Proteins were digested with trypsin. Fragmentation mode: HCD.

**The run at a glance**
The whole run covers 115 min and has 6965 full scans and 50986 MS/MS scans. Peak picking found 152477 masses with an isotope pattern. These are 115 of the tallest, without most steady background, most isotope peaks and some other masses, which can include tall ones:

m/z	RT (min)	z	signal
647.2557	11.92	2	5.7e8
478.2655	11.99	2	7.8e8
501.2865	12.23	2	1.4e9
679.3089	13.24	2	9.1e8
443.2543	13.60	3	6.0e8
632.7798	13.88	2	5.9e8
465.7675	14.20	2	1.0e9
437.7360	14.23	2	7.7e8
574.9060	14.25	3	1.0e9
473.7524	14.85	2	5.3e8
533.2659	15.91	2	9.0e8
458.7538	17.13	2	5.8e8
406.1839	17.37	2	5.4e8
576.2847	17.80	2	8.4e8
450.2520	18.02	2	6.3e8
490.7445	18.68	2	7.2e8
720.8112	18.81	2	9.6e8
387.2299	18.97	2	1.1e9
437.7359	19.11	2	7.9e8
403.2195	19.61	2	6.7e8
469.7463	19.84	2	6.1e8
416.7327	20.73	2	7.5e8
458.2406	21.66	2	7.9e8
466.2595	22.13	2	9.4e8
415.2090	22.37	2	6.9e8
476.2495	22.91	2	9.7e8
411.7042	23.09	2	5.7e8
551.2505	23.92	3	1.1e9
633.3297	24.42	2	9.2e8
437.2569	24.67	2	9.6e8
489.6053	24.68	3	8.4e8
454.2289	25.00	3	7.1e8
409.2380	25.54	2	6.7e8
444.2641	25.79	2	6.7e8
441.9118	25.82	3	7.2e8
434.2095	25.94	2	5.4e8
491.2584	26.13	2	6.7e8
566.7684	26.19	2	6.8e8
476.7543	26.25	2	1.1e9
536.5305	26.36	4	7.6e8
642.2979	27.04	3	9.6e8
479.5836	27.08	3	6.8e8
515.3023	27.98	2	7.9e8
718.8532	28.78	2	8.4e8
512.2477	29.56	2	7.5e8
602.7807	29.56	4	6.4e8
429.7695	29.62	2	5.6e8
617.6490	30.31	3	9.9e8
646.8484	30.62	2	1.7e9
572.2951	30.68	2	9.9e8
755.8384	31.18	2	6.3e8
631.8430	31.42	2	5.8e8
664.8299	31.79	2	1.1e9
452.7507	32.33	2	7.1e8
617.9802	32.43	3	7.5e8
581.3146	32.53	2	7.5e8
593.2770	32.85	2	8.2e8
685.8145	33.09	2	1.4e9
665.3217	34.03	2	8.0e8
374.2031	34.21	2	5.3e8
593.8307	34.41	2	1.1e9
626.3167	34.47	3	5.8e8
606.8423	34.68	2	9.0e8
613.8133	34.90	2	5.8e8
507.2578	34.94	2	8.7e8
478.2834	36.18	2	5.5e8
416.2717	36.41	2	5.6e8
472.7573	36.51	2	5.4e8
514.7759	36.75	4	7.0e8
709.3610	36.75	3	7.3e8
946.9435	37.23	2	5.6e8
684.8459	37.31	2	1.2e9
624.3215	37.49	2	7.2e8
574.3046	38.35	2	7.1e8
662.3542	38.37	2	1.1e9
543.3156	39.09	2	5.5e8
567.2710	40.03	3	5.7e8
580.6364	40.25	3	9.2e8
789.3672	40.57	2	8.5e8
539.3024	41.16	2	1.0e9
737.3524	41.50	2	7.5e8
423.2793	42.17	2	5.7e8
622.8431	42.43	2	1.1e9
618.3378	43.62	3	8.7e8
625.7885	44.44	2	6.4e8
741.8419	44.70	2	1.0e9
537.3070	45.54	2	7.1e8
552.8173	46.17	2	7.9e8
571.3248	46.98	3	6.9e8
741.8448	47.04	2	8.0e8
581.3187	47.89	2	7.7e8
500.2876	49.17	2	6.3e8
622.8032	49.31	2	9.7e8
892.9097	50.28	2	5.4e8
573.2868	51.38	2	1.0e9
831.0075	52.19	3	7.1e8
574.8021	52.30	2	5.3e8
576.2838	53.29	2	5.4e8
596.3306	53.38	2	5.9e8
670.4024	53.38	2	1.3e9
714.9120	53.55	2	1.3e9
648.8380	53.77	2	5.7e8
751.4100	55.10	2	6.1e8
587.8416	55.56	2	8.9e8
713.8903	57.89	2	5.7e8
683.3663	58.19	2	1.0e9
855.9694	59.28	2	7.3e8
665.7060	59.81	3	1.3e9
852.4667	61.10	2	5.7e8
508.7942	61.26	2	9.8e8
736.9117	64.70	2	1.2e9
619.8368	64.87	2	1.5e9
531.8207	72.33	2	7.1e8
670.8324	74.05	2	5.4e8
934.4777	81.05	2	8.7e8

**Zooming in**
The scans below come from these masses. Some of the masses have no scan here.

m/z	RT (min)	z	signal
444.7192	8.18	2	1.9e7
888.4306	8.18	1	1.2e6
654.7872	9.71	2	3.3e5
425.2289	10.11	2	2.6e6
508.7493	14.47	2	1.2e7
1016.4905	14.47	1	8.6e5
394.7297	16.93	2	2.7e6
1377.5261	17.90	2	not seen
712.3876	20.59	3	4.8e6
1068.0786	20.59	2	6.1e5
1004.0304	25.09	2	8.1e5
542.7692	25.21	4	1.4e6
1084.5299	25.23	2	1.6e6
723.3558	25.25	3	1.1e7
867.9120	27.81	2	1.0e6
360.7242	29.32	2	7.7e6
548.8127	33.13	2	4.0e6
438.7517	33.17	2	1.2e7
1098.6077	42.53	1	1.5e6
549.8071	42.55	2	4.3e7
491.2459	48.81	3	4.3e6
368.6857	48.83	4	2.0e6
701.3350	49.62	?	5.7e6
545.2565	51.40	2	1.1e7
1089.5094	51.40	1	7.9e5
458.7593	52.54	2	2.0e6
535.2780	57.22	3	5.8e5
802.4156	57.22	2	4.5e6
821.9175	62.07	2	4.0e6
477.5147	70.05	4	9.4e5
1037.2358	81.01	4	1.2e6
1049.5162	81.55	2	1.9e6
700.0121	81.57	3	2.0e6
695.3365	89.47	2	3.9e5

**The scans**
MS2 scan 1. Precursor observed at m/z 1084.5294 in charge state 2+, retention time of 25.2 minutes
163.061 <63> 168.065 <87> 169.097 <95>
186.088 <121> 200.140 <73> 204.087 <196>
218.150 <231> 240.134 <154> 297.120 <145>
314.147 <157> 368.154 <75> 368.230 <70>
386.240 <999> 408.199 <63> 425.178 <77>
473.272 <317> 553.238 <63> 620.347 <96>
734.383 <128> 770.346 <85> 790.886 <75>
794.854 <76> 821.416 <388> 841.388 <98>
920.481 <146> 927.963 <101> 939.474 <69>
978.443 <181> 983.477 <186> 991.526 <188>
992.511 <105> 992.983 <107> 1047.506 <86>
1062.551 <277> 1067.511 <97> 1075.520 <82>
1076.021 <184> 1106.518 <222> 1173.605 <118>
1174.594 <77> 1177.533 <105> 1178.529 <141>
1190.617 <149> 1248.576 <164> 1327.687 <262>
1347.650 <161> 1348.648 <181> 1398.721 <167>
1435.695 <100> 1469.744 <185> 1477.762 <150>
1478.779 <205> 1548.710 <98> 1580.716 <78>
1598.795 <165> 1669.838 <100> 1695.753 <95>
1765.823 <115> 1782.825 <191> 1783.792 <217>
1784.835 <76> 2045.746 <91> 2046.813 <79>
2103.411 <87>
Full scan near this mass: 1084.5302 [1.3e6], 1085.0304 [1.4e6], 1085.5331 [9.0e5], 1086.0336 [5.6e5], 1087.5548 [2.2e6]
Ranked matches:
- GQQGQAEAAHQAAVSNFSPAAK - 99%
Labelled peaks: 218.15 y2 | 386.24 y4 | 473.27 y5 | 620.35 y6 | 734.38 y7 | 821.42 y8 | 920.48 y9 | 991.53 y10 | 1062.55 y11 | 1190.62 y12 | 1327.69 y13 | 1398.72 y14 | 1469.74 y15 | 1598.80 y16 | 1669.84 y17 | 927.96 y19(2+) | 186.09 b2 | 314.15 b3 | 770.35 b8 | 841.39 b9 | 978.44 b10 | 1106.52 b11 | 1177.53 b12 | 1248.58 b13 | 1347.65 b14 | 1548.71 b16 | 1782.83 b18 | 200.14 y2-H2O | 368.23 y4-H2O | 1173.61 y12-NH3 | 790.89 y16-H2O(2+) | 983.48 y20-NH3(2+) | 1047.51 y21-NH3(2+) | 297.12 b3-NH3 | 553.24 b6-NH3 | 1765.82 b18-NH3 | 1075.52 precursor-H2O(2+) | 1076.02 precursor-NH3(2+) | 169.10 int PA | 240.13 int PAA | 408.20 int AAHQ | 1178.53 b12 isotope | 1348.65 b14 isotope

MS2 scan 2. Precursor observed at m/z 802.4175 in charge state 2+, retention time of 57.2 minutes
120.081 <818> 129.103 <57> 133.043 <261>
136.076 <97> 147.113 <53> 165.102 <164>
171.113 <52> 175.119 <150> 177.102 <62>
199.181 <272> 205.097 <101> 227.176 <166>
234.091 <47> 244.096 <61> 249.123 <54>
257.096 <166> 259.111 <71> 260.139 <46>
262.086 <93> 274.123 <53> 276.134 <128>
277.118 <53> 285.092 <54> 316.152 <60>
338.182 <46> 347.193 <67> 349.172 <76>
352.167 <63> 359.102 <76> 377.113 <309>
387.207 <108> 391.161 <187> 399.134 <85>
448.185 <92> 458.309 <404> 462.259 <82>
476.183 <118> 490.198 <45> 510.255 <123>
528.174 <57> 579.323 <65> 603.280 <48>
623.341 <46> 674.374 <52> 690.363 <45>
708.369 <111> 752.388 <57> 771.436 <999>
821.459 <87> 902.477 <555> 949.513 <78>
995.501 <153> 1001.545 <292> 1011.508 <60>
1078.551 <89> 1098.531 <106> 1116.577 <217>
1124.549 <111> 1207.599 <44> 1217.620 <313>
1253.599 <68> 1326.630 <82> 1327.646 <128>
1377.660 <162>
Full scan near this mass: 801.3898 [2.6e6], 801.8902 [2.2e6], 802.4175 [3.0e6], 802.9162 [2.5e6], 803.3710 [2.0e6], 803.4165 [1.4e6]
Ranked matches:
- LLC[+57.0215]TDVMPTDGLIR - 99%
Labelled peaks: 175.12 y1 | 458.31 y4 | 771.44 y7 | 902.48 y8 | 1001.55 y9 | 1116.58 y10 | 1217.62 y11 | 1377.66 y12 | 227.18 b2 | 387.21 b3 | 603.28 b5 | 199.18 a2 | 171.11 int GL | 234.09 int C[+57.0215]T-CO | 262.09 int C[+57.0215]T | 274.12 int LC[+57.0215] | 316.15 int TDV | 359.10 int C[+57.0215]TD-H2O | 377.11 int C[+57.0215]TD | 476.18 int C[+57.0215]TDV | 490.20 int LC[+57.0215]TD | 133.04 immonium C(cam)
Further peaks fit a co-eluting peptide: FGFEEGSVELYAEK (2+), giving 147.11 y1 | 205.10 b2 | 347.19 y3 | 352.17 b3 | 510.26 y4 | 623.34 y5 | 752.39 y6 | 995.50 y9 | 1124.55 y10 | 1253.60 y11

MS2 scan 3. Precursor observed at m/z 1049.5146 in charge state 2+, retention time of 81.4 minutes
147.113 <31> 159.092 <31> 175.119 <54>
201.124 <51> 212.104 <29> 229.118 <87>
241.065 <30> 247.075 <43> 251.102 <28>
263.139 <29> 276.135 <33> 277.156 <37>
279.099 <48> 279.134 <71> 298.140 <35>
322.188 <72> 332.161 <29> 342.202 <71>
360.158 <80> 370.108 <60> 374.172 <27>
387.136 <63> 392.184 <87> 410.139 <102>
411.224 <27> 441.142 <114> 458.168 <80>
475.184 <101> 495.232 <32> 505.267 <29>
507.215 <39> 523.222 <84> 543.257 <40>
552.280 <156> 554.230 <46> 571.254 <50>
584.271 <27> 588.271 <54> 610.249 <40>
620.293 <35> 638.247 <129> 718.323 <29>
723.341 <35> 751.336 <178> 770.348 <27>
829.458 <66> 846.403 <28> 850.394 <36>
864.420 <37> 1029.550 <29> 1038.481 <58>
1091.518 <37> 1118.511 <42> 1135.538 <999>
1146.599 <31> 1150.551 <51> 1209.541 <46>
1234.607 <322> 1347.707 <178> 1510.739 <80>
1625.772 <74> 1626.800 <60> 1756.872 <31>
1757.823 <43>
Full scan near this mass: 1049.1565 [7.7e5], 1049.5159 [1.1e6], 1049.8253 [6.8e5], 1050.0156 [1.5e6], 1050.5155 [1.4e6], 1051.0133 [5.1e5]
Ranked matches:
- IDIMDYIVPGNVTDTEFR - 99%
Labelled peaks: 175.12 y1 | 322.19 y2 | 552.28 y4 | 1038.48 y9 | 1135.54 y10 | 1234.61 y11 | 1347.71 y12 | 1510.74 y13 | 1625.77 y14 | 229.12 b2 | 342.20 b3 | 588.27 b5 | 751.34 b6 | 864.42 b7 | 850.39 y7-NH3 | 1118.51 y10-NH3 | 846.40 b7-H2O | 201.12 a2 | 723.34 a6 | 247.08 int MD | 251.10 int DY-CO | 277.16 int YI | 279.10 int DY | 360.16 int DIM | 392.18 int DYI | 410.14 int MDY | 475.18 int DIMD | 523.22 int IMDY | 584.27 int PGNVTD

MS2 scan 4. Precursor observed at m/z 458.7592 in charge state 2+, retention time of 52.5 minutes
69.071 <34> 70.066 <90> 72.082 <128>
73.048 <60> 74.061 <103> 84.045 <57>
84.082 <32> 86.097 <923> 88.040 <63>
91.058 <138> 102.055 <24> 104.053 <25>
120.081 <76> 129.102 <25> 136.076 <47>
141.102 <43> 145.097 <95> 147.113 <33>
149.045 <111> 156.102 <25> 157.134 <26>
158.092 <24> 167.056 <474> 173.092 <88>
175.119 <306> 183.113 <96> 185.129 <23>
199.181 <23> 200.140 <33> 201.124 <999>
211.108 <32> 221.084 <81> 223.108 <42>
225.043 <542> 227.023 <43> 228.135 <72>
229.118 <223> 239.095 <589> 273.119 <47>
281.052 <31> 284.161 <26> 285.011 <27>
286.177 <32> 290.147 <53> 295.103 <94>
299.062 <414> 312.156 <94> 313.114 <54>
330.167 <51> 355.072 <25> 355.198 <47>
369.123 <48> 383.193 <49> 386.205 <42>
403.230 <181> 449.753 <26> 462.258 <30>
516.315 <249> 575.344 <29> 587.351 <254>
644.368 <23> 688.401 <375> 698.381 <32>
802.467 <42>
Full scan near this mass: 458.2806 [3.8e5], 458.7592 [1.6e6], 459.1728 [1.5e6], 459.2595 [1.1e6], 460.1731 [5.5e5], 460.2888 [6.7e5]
Ranked matches:
- DLTAILDR - 99%
Labelled peaks: 175.12 y1 | 290.15 y2 | 403.23 y3 | 516.32 y4 | 587.35 y5 | 688.40 y6 | 229.12 b2 | 330.17 b3 | 158.09 y1-NH3 | 273.12 y2-NH3 | 386.21 y3-NH3 | 211.11 b2-H2O | 312.16 b3-H2O | 383.19 b4-H2O | 88.04 a1 | 201.12 a2 | 449.75 precursor-H2O(2+) | 145.10 int TA-CO | 157.13 int AI-CO | 173.09 int TA | 185.13 int AI | 286.18 int LTA | 74.06 immonium T | 86.10 immonium L/I

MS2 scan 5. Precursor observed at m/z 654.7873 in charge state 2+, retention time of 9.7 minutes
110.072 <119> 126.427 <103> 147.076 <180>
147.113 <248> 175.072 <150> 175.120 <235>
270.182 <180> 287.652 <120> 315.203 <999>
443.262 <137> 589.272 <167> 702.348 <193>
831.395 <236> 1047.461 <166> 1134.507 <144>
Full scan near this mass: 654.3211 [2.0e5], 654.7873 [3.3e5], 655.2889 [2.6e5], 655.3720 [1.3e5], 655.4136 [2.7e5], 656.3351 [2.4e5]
Ranked matches:
- SSSSEELNNGER - 99%
Labelled peaks: 175.12 y1 | 589.27 y5 | 702.35 y6 | 831.40 y7 | 1047.46 y9 | 1134.51 y10 | 175.07 b2 | 147.08 a2

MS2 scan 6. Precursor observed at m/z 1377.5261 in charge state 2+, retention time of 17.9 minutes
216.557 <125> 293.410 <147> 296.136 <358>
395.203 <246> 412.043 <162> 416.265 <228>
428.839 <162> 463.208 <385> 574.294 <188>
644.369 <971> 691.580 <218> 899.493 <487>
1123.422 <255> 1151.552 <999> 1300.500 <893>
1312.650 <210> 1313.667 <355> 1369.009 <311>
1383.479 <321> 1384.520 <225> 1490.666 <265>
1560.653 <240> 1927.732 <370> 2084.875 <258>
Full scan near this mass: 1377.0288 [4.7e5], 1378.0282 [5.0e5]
Ranked matches:
- ASHVC[+57.0215]DGVAQC[+57.0215]ADGSDEQQC[+57.0215]DC[+57.0215]QR via the M+1 peak - 55%
Labelled peaks: 463.21 y3 | 1123.42 y8 | 296.14 b3 | 395.20 b4

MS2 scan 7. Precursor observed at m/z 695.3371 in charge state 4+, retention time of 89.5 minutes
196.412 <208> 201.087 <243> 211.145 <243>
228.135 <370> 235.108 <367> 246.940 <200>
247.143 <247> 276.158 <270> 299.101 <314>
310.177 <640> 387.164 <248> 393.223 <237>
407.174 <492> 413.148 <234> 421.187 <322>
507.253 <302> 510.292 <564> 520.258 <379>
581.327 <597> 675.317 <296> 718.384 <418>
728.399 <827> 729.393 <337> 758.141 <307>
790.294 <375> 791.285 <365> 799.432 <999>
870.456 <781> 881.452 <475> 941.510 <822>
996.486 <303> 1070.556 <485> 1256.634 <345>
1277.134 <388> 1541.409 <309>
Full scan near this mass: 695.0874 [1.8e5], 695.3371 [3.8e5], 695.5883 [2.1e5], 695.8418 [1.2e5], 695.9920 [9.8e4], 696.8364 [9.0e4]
Ranked matches:
- VFC[+57.0215]LLGDGESAEGSVWEAAAFASIYK via the M+1 peak - 90%
Labelled peaks: 310.18 y2 | 510.29 y4 | 581.33 y5 | 728.40 y6 | 799.43 y7 | 870.46 y8 | 941.51 y9 | 1070.56 y10 | 1256.63 y11 | 247.14 b2 | 407.17 b3 | 520.26 b4 | 201.09 int AE | 387.16 int WEA | 421.19 int FC[+57.0215]L

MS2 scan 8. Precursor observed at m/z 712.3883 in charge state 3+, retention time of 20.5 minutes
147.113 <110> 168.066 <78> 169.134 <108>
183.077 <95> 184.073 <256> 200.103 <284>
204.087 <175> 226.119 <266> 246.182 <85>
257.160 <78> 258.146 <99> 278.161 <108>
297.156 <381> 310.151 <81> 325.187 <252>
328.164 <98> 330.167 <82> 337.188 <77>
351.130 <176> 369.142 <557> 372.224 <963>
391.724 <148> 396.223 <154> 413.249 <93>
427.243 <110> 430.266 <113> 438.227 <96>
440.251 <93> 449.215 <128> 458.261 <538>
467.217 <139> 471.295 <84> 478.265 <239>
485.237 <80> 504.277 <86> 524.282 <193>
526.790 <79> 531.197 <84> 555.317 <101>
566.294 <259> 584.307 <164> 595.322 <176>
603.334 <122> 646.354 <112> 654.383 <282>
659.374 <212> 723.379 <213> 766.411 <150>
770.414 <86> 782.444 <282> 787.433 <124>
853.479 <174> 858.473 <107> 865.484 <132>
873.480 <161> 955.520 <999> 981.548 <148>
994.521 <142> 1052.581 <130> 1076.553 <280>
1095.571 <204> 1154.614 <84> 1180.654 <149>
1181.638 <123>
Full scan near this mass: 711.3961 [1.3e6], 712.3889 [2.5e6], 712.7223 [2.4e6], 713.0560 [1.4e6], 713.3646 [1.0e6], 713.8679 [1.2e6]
Ranked matches:
- KTEVPVQAQAQPAQSTVPQK - 99%
Labelled peaks: 147.11 y1 | 372.22 y3 | 471.30 y4 | 659.37 y6 | 787.43 y7 | 858.47 y8 | 955.52 y9 | 478.27 y9(2+) | 1154.61 y11 | 458.26 b4 | 555.32 b5 | 278.16 b5(2+) | 654.38 b6 | 782.44 b7 | 391.72 b7(2+) | 853.48 b8 | 427.24 b8(2+) | 1052.58 b10 | 526.79 b10(2+) | 257.16 y2-H2O | 258.15 y2-NH3 | 440.25 b4-H2O | 430.27 a4 | 200.10 int QA | 226.12 int QP | 297.16 int AQP | 325.19 int PVQ | 328.16 int QAQ | 330.17 int TEV | 396.22 int PVQA | 485.24 int PAQST | 524.28 int PVQAQ | 584.31 int PAQSTV | 595.32 int PVQAQA
Further peaks fit a co-eluting peptide: TTQTEVYVASAQK (2+), giving 504.28 y5 | 766.41 y7 | 865.48 y8 | 994.52 y9 | 1095.57 y10

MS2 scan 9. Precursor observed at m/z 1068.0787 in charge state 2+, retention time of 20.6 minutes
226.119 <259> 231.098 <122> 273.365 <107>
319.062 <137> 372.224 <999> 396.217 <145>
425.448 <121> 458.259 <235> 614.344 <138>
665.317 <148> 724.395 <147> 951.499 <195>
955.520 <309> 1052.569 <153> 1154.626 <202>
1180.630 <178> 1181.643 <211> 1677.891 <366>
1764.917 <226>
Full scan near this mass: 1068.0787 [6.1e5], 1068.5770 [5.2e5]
Same neutral mass as scan 8, at another charge and at about the same time. The peaks in common include that scan's b4, b10, y3, y9 and y11.
Ranked matches:
- KTEVPVQAQAQPAQSTVPQK - 90%
Labelled peaks: 372.22 y3 | 955.52 y9 | 1154.63 y11 | 1677.89 y16 | 458.26 b4 | 1052.57 b10 | 1180.63 b11 | 226.12 int QP | 231.10 int TE | 1181.64 b11 isotope

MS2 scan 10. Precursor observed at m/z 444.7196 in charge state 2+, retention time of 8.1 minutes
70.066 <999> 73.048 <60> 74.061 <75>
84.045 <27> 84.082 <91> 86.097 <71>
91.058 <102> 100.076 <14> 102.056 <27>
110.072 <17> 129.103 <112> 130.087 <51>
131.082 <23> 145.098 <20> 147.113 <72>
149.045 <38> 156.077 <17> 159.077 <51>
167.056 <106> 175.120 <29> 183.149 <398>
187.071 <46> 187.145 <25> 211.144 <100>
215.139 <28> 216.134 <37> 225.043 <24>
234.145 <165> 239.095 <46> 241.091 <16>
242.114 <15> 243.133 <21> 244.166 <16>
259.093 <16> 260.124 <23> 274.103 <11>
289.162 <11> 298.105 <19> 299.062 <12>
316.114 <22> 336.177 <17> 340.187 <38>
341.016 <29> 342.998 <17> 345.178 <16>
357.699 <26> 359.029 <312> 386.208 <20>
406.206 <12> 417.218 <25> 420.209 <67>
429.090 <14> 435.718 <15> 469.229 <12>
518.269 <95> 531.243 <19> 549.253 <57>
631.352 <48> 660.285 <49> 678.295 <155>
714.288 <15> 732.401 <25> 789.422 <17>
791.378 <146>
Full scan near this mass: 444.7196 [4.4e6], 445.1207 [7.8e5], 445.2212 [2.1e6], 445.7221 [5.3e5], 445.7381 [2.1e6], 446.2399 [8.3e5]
Ranked matches:
- PLEEGESK - 99%
Labelled peaks: 147.11 y1 | 234.15 y2 | 420.21 y4 | 549.25 y5 | 678.30 y6 | 791.38 y7 | 211.14 b2 | 340.19 b3 | 469.23 b4 | 129.10 y1-H2O | 130.09 y1-NH3 | 216.13 y2-H2O | 345.18 y3-H2O | 531.24 y5-H2O | 660.29 y6-H2O | 183.15 a2 | 435.72 precursor-H2O(2+) | 159.08 int EG-CO | 187.07 int EG | 215.14 int LE-CO | 243.13 int LE | 259.09 int EE | 274.10 int GES | 298.11 int EEG-H2O | 316.11 int EEG | 70.07 immonium P | 84.05 immonium E-H2O | 84.08 immonium K-NH3 | 86.10 immonium L/I | 102.06 immonium E

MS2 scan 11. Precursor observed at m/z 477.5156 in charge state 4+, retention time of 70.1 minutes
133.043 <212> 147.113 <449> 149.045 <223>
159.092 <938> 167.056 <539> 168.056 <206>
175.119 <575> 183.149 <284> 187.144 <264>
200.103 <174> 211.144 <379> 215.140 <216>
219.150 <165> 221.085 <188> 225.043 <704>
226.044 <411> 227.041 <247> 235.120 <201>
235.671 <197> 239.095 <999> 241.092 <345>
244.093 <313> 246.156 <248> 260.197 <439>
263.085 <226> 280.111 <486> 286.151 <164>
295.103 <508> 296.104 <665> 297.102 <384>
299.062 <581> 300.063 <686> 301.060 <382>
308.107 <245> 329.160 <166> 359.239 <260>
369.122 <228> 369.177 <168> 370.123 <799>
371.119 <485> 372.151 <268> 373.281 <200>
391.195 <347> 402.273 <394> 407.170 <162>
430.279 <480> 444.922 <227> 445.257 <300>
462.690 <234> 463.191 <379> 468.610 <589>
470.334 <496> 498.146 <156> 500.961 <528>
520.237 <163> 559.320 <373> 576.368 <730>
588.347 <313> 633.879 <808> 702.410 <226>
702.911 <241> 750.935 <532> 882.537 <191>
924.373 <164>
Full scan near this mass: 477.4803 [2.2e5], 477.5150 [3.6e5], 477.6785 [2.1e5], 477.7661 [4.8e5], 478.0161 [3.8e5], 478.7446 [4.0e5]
Ranked matches:
- C[+57.0215]FVPHDLRPILEALAR - 99%
Labelled peaks: 175.12 y1 | 246.16 y2 | 359.24 y3 | 430.28 y4 | 559.32 y5 | 882.54 y8 | 576.37 y10(2+) | 633.88 y11(2+) | 702.41 y12(2+) | 468.61 y12(3+) | 750.94 y13(2+) | 500.96 y13(3+) | 308.11 b2 | 407.17 b3 | 133.04 a1 | 280.11 a2 | 702.91 y12(2+) isotope

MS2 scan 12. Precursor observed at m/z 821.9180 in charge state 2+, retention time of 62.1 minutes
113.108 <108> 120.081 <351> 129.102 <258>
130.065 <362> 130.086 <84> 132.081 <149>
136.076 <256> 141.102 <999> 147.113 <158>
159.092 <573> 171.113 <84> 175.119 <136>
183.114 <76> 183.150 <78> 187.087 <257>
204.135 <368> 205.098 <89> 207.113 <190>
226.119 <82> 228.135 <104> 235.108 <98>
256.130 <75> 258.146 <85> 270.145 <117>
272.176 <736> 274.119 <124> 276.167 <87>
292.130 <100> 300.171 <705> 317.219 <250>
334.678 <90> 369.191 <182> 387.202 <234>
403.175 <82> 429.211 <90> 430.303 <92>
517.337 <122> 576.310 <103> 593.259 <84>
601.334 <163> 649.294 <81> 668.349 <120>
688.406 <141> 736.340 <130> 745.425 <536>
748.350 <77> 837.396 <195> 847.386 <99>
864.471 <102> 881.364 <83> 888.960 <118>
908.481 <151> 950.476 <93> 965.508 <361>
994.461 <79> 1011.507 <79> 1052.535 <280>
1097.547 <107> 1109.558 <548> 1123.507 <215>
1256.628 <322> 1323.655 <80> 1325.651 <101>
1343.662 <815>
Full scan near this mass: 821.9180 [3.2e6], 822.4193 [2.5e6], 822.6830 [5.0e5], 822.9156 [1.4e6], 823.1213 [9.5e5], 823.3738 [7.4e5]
Ranked matches:
- IWSFGSGYGGNSLLGK - 50%
- IWSFGSGYGGNSILGK - 50%
The sequence fits with Ile and with Leu.
Labelled peaks for the leading candidate: 147.11 y1 | 204.14 y2 | 317.22 y3 | 430.30 y4 | 517.34 y5 | 688.41 y7 | 745.43 y8 | 908.48 y9 | 965.51 y10 | 1052.54 y11 | 1109.56 y12 | 1256.63 y13 | 1343.66 y14 | 300.17 b2 | 387.20 b3 | 129.10 y1-H2O | 130.09 y1-NH3 | 1325.65 y14-H2O | 369.19 b3-H2O | 272.18 a2 | 171.11 int LG | 205.10 int FG | 207.11 int SF-CO | 235.11 int SF | 274.12 int WS | 292.13 int SFG | 120.08 immonium F | 136.08 immonium Y | 159.09 immonium W

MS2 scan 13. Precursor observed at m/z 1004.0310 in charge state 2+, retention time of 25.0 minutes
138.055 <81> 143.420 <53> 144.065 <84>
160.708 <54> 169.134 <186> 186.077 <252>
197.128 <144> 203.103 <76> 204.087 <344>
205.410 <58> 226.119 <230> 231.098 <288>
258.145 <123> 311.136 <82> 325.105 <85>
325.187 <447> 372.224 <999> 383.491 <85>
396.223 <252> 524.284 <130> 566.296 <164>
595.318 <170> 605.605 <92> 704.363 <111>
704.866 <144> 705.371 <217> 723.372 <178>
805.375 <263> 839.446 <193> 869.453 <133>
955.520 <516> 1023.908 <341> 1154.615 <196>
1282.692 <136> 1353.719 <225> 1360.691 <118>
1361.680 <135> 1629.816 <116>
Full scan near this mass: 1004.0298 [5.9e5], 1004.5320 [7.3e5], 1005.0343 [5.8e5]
Compared with scan 9, this peptide measures about 128.10 Da lighter. Shared peaks include that scan's y3, y9 and y11.
Ranked matches:
- TEVPVQAQAQPAQSTVPQK - 90%
Labelled peaks: 372.22 y3 | 955.52 y9 | 1154.62 y11 | 1353.72 y13 | 839.45 y16(2+) | 231.10 b2 | 258.15 y2-NH3 | 203.10 a2 | 325.19 int PVQ | 396.22 int PVQA | 524.28 int PVQAQ | 595.32 int PVQAQA

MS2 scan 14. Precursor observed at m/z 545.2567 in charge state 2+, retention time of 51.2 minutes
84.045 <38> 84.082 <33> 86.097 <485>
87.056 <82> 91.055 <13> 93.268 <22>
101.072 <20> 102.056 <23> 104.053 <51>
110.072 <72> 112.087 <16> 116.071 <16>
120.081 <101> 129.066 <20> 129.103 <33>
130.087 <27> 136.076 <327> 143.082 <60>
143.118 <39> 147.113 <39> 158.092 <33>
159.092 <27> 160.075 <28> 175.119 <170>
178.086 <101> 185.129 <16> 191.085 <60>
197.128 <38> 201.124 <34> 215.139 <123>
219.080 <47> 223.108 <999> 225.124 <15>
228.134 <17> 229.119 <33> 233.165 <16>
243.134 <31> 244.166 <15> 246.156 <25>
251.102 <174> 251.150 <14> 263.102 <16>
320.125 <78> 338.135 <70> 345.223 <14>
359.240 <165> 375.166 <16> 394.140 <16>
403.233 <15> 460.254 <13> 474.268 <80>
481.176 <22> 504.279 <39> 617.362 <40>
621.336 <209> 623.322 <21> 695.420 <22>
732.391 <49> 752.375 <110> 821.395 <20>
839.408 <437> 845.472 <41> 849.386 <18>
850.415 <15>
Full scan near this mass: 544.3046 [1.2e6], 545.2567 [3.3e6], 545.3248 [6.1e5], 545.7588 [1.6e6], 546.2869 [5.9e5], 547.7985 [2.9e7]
Ranked matches:
- SYSMFDLAR - 99%
Labelled peaks: 175.12 y1 | 246.16 y2 | 359.24 y3 | 474.27 y4 | 621.34 y5 | 752.38 y6 | 839.41 y7 | 251.10 b2 | 338.14 b3 | 158.09 y1-NH3 | 821.40 y7-H2O | 320.13 b3-H2O | 223.11 a2 | 185.13 int LA | 191.09 int SM-CO | 201.12 int DL-CO | 219.08 int SM | 229.12 int DL | 263.10 int FD | 394.14 int MFD | 481.18 int SMFD | 86.10 immonium L/I | 104.05 immonium M | 112.09 immonium R-NH3 | 120.08 immonium F | 136.08 immonium Y

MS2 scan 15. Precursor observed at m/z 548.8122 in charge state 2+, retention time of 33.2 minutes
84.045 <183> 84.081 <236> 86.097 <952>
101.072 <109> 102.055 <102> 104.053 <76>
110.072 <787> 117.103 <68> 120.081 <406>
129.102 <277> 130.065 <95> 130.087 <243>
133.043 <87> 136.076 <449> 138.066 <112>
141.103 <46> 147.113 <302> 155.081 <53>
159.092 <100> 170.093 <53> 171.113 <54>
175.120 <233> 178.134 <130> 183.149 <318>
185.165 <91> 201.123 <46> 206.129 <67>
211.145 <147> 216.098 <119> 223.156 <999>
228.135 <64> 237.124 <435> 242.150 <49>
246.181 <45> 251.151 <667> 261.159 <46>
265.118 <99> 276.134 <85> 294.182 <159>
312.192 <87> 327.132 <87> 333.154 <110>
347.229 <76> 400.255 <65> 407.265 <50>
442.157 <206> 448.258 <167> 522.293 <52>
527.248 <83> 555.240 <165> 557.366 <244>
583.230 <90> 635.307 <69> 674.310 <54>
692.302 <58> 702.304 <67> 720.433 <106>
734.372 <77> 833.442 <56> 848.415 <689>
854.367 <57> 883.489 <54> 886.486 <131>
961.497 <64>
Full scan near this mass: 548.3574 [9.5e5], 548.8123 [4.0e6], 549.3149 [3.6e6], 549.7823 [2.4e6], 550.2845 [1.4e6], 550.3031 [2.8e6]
Ranked matches:
- PLTLSHPGFK - 60%
Labelled peaks: 147.11 y1 | 294.18 y2 | 448.26 y4 | 886.49 y8 | 211.15 b2 | 312.19 b3 | 129.10 y1-H2O | 130.09 y1-NH3 | 407.27 b4-H2O | 183.15 a2 | 84.08 immonium K-NH3 | 86.10 immonium L/I | 110.07 immonium H | 120.08 immonium F

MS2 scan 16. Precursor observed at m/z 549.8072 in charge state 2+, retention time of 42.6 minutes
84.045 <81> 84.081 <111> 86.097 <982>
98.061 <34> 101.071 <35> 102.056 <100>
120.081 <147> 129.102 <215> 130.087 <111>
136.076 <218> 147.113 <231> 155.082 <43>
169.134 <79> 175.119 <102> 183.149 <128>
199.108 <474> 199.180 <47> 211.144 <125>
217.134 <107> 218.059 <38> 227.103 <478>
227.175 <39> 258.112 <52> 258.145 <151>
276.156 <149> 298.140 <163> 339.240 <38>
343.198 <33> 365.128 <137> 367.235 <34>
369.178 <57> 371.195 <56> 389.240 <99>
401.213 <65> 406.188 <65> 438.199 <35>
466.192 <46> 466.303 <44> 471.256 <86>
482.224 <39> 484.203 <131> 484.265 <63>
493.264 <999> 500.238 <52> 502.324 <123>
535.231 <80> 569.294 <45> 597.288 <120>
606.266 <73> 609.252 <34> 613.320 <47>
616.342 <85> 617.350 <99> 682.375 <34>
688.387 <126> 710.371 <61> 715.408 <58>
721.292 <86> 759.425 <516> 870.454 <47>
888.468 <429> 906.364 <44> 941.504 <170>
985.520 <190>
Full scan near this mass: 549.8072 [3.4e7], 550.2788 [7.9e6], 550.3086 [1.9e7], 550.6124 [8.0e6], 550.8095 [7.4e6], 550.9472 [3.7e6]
Ranked matches:
- IPEAADLLEK - 99%
Labelled peaks: 147.11 y1 | 276.16 y2 | 389.24 y3 | 502.32 y4 | 617.35 y5 | 688.39 y6 | 759.43 y7 | 888.47 y8 | 985.52 y9 | 493.26 y9(2+) | 211.14 b2 | 597.29 b6 | 710.37 b7 | 129.10 y1-H2O | 130.09 y1-NH3 | 258.15 y2-H2O | 870.45 y8-H2O | 183.15 a2 | 569.29 a6 | 682.38 a7 | 199.11 int PE-CO | 199.18 int LL-CO | 227.10 int PE | 227.18 int LL | 298.14 int PEA | 369.18 int PEAA | 371.20 int AADL | 484.20 int PEAAD | 84.05 immonium E-H2O | 84.08 immonium K-NH3 | 86.10 immonium L/I | 102.06 immonium E

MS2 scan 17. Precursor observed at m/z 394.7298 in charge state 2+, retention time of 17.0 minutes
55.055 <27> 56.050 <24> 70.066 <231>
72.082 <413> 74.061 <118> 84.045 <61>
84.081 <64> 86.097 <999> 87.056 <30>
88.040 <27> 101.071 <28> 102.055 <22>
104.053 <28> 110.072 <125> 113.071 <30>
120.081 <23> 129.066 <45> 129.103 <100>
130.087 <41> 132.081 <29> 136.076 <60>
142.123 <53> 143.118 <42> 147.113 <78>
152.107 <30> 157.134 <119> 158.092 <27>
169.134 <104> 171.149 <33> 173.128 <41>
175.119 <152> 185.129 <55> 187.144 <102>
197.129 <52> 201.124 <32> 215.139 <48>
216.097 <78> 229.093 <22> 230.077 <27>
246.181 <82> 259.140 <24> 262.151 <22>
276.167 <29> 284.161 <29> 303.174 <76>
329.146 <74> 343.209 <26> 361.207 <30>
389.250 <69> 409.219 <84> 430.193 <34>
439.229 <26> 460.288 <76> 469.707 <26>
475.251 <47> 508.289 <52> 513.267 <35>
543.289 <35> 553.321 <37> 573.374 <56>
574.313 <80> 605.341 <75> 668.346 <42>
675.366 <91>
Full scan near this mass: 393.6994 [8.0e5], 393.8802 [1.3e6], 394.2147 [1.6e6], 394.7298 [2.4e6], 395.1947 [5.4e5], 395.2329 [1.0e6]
Ranked matches:
- LTVNDVK - 99%
Labelled peaks: 147.11 y1 | 246.18 y2 | 361.21 y3 | 475.25 y4 | 574.31 y5 | 675.37 y6 | 215.14 b2 | 129.10 y1-H2O | 130.09 y1-NH3 | 197.13 b2-H2O | 187.14 a2 | 173.13 int TV-CO | 201.12 int TV | 230.08 int ND | 329.15 int VND | 430.19 int TVND | 72.08 immonium V | 74.06 immonium T | 84.08 immonium K-NH3 | 86.10 immonium L/I | 87.06 immonium N | 88.04 immonium D

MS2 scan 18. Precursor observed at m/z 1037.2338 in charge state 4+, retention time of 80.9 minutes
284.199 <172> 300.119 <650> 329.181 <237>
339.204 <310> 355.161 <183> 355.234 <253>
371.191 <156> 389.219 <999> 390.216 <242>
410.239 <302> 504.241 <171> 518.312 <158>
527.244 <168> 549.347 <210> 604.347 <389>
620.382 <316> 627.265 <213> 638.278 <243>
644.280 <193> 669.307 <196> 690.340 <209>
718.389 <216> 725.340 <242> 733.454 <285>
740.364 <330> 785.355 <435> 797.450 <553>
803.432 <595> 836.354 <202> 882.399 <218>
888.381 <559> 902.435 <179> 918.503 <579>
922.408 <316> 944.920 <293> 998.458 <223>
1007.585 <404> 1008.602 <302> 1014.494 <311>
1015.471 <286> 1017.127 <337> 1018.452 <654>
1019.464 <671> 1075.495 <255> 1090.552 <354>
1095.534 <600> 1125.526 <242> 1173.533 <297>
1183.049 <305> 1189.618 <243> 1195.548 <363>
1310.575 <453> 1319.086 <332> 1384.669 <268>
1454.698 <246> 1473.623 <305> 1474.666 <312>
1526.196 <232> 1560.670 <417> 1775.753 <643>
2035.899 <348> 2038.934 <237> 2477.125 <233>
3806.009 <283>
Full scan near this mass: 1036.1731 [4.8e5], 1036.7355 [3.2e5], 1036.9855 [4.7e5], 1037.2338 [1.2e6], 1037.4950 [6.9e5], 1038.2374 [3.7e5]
Ranked matches:
- FIQISDVYEPSDLGSESQIFISQSYDATTHFETTC[+57.0215]K via the M+2 peak - 90%
Labelled peaks: 638.28 y5 | 785.36 y6 | 922.41 y7 | 1195.55 y10 | 1310.58 y11 | 1473.62 y12 | 1560.67 y13 | 1775.75 y15 | 888.38 y15(2+) | 944.92 y16(2+) | 2035.90 y17 | 1018.45 y17(2+) | 1319.09 y23(2+) | 1017.13 y27(3+) | 389.22 b3 | 803.43 b7 | 1095.53 b9 | 836.35 y14-NH3(2+) | 1173.53 y20-H2O(2+) | 300.12 int PSD | 329.18 int QIS | 355.23 int IQI

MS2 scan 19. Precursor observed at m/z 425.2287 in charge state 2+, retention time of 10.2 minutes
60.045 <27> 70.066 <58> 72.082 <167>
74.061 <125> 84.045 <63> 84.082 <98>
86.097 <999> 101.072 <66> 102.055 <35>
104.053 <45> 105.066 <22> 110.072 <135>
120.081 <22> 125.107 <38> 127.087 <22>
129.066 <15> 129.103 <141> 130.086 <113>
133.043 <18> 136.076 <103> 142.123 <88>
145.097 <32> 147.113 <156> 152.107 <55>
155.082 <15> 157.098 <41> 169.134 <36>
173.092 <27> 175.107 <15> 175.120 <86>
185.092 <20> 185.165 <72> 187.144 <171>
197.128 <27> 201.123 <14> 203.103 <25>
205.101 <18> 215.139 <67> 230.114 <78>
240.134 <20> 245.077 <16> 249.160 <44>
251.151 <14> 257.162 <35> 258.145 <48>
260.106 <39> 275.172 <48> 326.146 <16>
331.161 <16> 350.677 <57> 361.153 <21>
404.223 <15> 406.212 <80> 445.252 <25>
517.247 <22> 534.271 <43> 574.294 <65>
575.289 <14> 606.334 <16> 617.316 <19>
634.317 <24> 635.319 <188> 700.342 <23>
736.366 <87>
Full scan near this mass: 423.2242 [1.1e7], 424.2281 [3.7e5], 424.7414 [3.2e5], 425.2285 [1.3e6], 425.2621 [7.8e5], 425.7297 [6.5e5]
Ranked matches:
- LTTQMQK - 99%
Labelled peaks: 147.11 y1 | 275.17 y2 | 406.21 y3 | 534.27 y4 | 635.32 y5 | 736.37 y6 | 215.14 b2 | 575.29 b5 | 129.10 y1-H2O | 130.09 y1-NH3 | 257.16 y2-H2O | 258.15 y2-NH3 | 517.25 y4-NH3 | 197.13 b2-H2O | 187.14 a2 | 175.11 int TT-CO | 185.09 int TT-H2O | 203.10 int TT | 230.11 int TQ | 260.11 int QM | 331.16 int TTQ | 361.15 int TQM | 74.06 immonium T | 84.05 immonium Q-NH3 | 84.08 immonium K-NH3 | 86.10 immonium L/I | 101.07 immonium Q | 104.05 immonium M

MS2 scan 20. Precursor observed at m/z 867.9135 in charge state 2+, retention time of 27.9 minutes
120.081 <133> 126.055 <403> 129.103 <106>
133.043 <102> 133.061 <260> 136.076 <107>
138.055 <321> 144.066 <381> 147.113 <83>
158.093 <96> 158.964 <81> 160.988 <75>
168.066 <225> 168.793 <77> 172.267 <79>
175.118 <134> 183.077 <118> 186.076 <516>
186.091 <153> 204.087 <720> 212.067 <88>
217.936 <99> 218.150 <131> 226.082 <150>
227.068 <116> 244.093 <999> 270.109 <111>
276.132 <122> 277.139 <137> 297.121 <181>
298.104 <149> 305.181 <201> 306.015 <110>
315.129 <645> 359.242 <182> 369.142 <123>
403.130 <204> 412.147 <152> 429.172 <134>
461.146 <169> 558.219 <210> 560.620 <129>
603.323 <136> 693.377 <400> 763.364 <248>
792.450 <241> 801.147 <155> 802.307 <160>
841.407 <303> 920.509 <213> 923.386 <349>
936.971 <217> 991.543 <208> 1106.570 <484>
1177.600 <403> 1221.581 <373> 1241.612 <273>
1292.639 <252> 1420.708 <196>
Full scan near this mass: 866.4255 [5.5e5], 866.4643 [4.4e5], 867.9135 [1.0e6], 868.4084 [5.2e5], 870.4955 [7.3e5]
Ranked matches:
- DQANEAN[+0.9840]AQVSSLTSAK - 99%
Labelled peaks: 147.11 y1 | 218.15 y2 | 305.18 y3 | 693.38 y7 | 792.45 y8 | 920.51 y9 | 991.54 y10 | 1106.57 y11 | 1177.60 y12 | 1420.71 y14 | 244.09 b2 | 315.13 b3 | 429.17 b4 | 558.22 b5 | 129.10 y1-H2O | 226.08 b2-H2O | 227.07 b2-NH3 | 297.12 b3-H2O | 298.10 b3-NH3 | 412.15 b4-NH3

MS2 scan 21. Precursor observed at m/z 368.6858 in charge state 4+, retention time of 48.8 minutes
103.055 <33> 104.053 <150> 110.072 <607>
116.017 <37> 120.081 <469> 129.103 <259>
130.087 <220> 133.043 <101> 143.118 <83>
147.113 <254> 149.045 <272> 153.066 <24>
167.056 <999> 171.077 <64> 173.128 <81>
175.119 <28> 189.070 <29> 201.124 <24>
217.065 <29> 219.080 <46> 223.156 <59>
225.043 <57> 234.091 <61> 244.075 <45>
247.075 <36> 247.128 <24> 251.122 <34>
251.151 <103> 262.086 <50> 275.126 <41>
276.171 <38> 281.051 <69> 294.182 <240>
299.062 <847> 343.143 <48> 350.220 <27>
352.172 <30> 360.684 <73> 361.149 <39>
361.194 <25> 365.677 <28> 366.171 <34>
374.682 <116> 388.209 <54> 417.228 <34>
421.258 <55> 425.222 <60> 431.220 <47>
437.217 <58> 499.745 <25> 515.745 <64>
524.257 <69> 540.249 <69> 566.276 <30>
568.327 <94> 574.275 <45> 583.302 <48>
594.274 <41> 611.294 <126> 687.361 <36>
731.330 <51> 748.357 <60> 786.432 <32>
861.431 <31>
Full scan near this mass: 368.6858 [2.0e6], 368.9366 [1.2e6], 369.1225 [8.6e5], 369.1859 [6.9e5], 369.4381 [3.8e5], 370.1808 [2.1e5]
Ranked matches:
- C[+57.0215]TVLHHIADMFK - 99%
Labelled peaks: 147.11 y1 | 294.18 y2 | 425.22 y3 | 540.25 y4 | 499.75 y8(2+) | 262.09 b2 | 611.29 b5 | 748.36 b6 | 374.68 b6(2+) | 431.22 b7(2+) | 524.26 b9(2+) | 129.10 y1-H2O | 130.09 y1-NH3 | 276.17 y2-H2O | 244.08 b2-H2O | 343.14 b3-H2O | 365.68 b6-H2O(2+) | 133.04 a1 | 234.09 a2 | 583.30 a5 | 173.13 int TV-CO | 201.12 int TV | 219.08 int DM-CO | 223.16 int LH-CO | 247.08 int DM | 247.13 int HH-CO | 251.15 int LH | 275.13 int HH | 350.22 int VLH | 388.21 int LHH | 437.22 int HIAD | 104.05 immonium M | 110.07 immonium H | 120.08 immonium F

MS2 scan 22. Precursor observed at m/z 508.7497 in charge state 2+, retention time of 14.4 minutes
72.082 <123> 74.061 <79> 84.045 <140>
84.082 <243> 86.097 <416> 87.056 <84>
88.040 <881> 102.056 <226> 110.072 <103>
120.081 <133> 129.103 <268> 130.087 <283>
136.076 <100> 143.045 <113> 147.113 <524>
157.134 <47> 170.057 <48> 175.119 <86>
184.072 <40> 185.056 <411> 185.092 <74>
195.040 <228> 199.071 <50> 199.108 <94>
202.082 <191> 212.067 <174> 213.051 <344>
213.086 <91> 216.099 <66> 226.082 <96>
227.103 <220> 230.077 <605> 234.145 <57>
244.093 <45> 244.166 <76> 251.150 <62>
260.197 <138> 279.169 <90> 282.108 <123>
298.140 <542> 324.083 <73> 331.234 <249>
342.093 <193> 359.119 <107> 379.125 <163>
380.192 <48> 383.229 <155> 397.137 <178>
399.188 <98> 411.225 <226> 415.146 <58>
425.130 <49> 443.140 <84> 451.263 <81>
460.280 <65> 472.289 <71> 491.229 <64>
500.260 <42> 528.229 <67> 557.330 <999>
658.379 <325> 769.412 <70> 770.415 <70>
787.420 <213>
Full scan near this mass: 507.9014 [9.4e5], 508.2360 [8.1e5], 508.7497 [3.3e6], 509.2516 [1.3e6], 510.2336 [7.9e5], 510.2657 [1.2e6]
Ranked matches:
- DNETPEAIK - 99%
Labelled peaks: 147.11 y1 | 260.20 y2 | 331.23 y3 | 460.28 y4 | 557.33 y5 | 279.17 y5(2+) | 658.38 y6 | 787.42 y7 | 230.08 b2 | 359.12 b3 | 129.10 y1-H2O | 130.09 y1-NH3 | 769.41 y7-H2O | 212.07 b2-H2O | 213.05 b2-NH3 | 342.09 b3-NH3 | 443.14 b4-NH3 | 88.04 a1 | 202.08 a2 | 199.11 int TP | 216.10 int NE-CO | 226.08 int NE-H2O | 227.10 int PE | 244.09 int NE | 298.14 int PEA | 399.19 int TPEA | 411.23 int PEAI | 74.06 immonium T | 84.05 immonium E-H2O | 84.08 immonium K-NH3 | 86.10 immonium L/I | 87.06 immonium N | 102.06 immonium E

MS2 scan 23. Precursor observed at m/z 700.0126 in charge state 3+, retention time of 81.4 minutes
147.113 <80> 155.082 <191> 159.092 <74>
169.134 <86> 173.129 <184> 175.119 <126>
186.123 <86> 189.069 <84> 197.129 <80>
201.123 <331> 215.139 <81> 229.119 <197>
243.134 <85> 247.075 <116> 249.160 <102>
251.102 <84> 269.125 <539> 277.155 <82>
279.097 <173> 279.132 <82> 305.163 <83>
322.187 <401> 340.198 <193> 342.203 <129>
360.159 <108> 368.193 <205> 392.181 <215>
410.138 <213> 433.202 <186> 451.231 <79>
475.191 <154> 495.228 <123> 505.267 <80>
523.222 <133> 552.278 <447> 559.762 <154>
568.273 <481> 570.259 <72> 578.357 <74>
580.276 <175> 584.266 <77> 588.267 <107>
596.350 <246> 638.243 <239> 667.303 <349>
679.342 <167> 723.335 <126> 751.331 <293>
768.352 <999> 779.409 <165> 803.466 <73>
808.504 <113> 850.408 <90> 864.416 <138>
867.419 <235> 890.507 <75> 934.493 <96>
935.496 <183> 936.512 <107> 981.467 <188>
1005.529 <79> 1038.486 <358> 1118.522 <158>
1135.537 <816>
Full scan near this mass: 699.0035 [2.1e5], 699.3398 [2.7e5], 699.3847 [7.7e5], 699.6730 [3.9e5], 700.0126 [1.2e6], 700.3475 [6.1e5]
The same neutral mass as scan 3, in a different charge state and at about the same time. The peaks in common include scan 3's b5, b6, b7, y1, y2, y4, y9 and y10.
Ranked matches:
- IDIMDYIVPGNVTDTEFR - 99%
Labelled peaks: 175.12 y1 | 322.19 y2 | 451.23 y3 | 552.28 y4 | 667.30 y5 | 768.35 y6 | 867.42 y7 | 981.47 y8 | 1038.49 y9 | 1135.54 y10 | 568.27 y10(2+) | 229.12 b2 | 342.20 b3 | 588.27 b5 | 751.33 b6 | 864.42 b7 | 305.16 y2-NH3 | 1118.52 y10-NH3 | 559.76 y10-NH3(2+) | 570.26 b5-H2O | 201.12 a2 | 723.34 a6 | 155.08 int PG | 169.13 int VP-CO | 197.13 int VP | 247.08 int MD | 249.16 int YI-CO | 251.10 int DY-CO | 269.13 int PGN | 277.16 int YI | 279.10 int DY | 360.16 int DIM | 368.19 int VPGN | 392.18 int DYI | 410.14 int MDY | 523.22 int IMDY | 584.27 int PGNVTD
Further peaks fit a co-eluting peptide: GMAMNLDVDNVGVVVFGNDK (3+), giving 147.11 y1 | 189.07 b2 | 433.20 y4 | 580.28 y5 | 679.34 y6 | 934.49 y9

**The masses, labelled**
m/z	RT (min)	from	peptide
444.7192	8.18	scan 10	PLEEGESK
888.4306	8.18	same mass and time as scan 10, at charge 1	PLEEGESK
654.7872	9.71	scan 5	SSSSEELNNGER
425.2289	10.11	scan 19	LTTQMQK
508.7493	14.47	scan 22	DNETPEAIK
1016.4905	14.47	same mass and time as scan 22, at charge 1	DNETPEAIK
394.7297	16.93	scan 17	LTVNDVK
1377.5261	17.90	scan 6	ASHVC[+57.0215]DGVAQC[+57.0215]ADGSDEQQC[+57.0215]DC[+57.0215]QR via the M+1 peak (uncertain)
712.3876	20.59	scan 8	KTEVPVQAQAQPAQSTVPQK
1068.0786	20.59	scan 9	KTEVPVQAQAQPAQSTVPQK
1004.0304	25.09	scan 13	TEVPVQAQAQPAQSTVPQK
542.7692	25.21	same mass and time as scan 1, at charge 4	GQQGQAEAAHQAAVSNFSPAAK
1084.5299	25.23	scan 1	GQQGQAEAAHQAAVSNFSPAAK
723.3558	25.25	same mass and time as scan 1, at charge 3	GQQGQAEAAHQAAVSNFSPAAK
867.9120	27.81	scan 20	DQANEAN[+0.9840]AQVSSLTSAK
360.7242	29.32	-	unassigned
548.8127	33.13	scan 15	PLTLSHPGFK (uncertain)
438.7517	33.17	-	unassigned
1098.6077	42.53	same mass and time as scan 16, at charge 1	IPEAADLLEK
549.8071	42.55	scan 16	IPEAADLLEK
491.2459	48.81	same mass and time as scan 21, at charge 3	C[+57.0215]TVLHHIADMFK
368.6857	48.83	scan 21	C[+57.0215]TVLHHIADMFK
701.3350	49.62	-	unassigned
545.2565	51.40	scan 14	SYSMFDLAR
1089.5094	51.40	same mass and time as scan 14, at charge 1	SYSMFDLAR
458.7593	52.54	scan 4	DLTAILDR
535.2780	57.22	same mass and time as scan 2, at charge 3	LLC[+57.0215]TDVMPTDGLIR
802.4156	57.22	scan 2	LLC[+57.0215]TDVMPTDGLIR
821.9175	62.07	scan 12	IWSFGSGYGGNSLLGK (I or L uncertain)
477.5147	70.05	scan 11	C[+57.0215]FVPHDLRPILEALAR
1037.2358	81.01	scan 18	FIQISDVYEPSDLGSESQIFISQSYDATTHFETTC[+57.0215]K via the M+2 peak
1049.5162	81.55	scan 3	IDIMDYIVPGNVTDTEFR
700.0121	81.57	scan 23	IDIMDYIVPGNVTDTEFR
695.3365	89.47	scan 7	VFC[+57.0215]LLGDGESAEGSVWEAAAFASIYK via the M+1 peak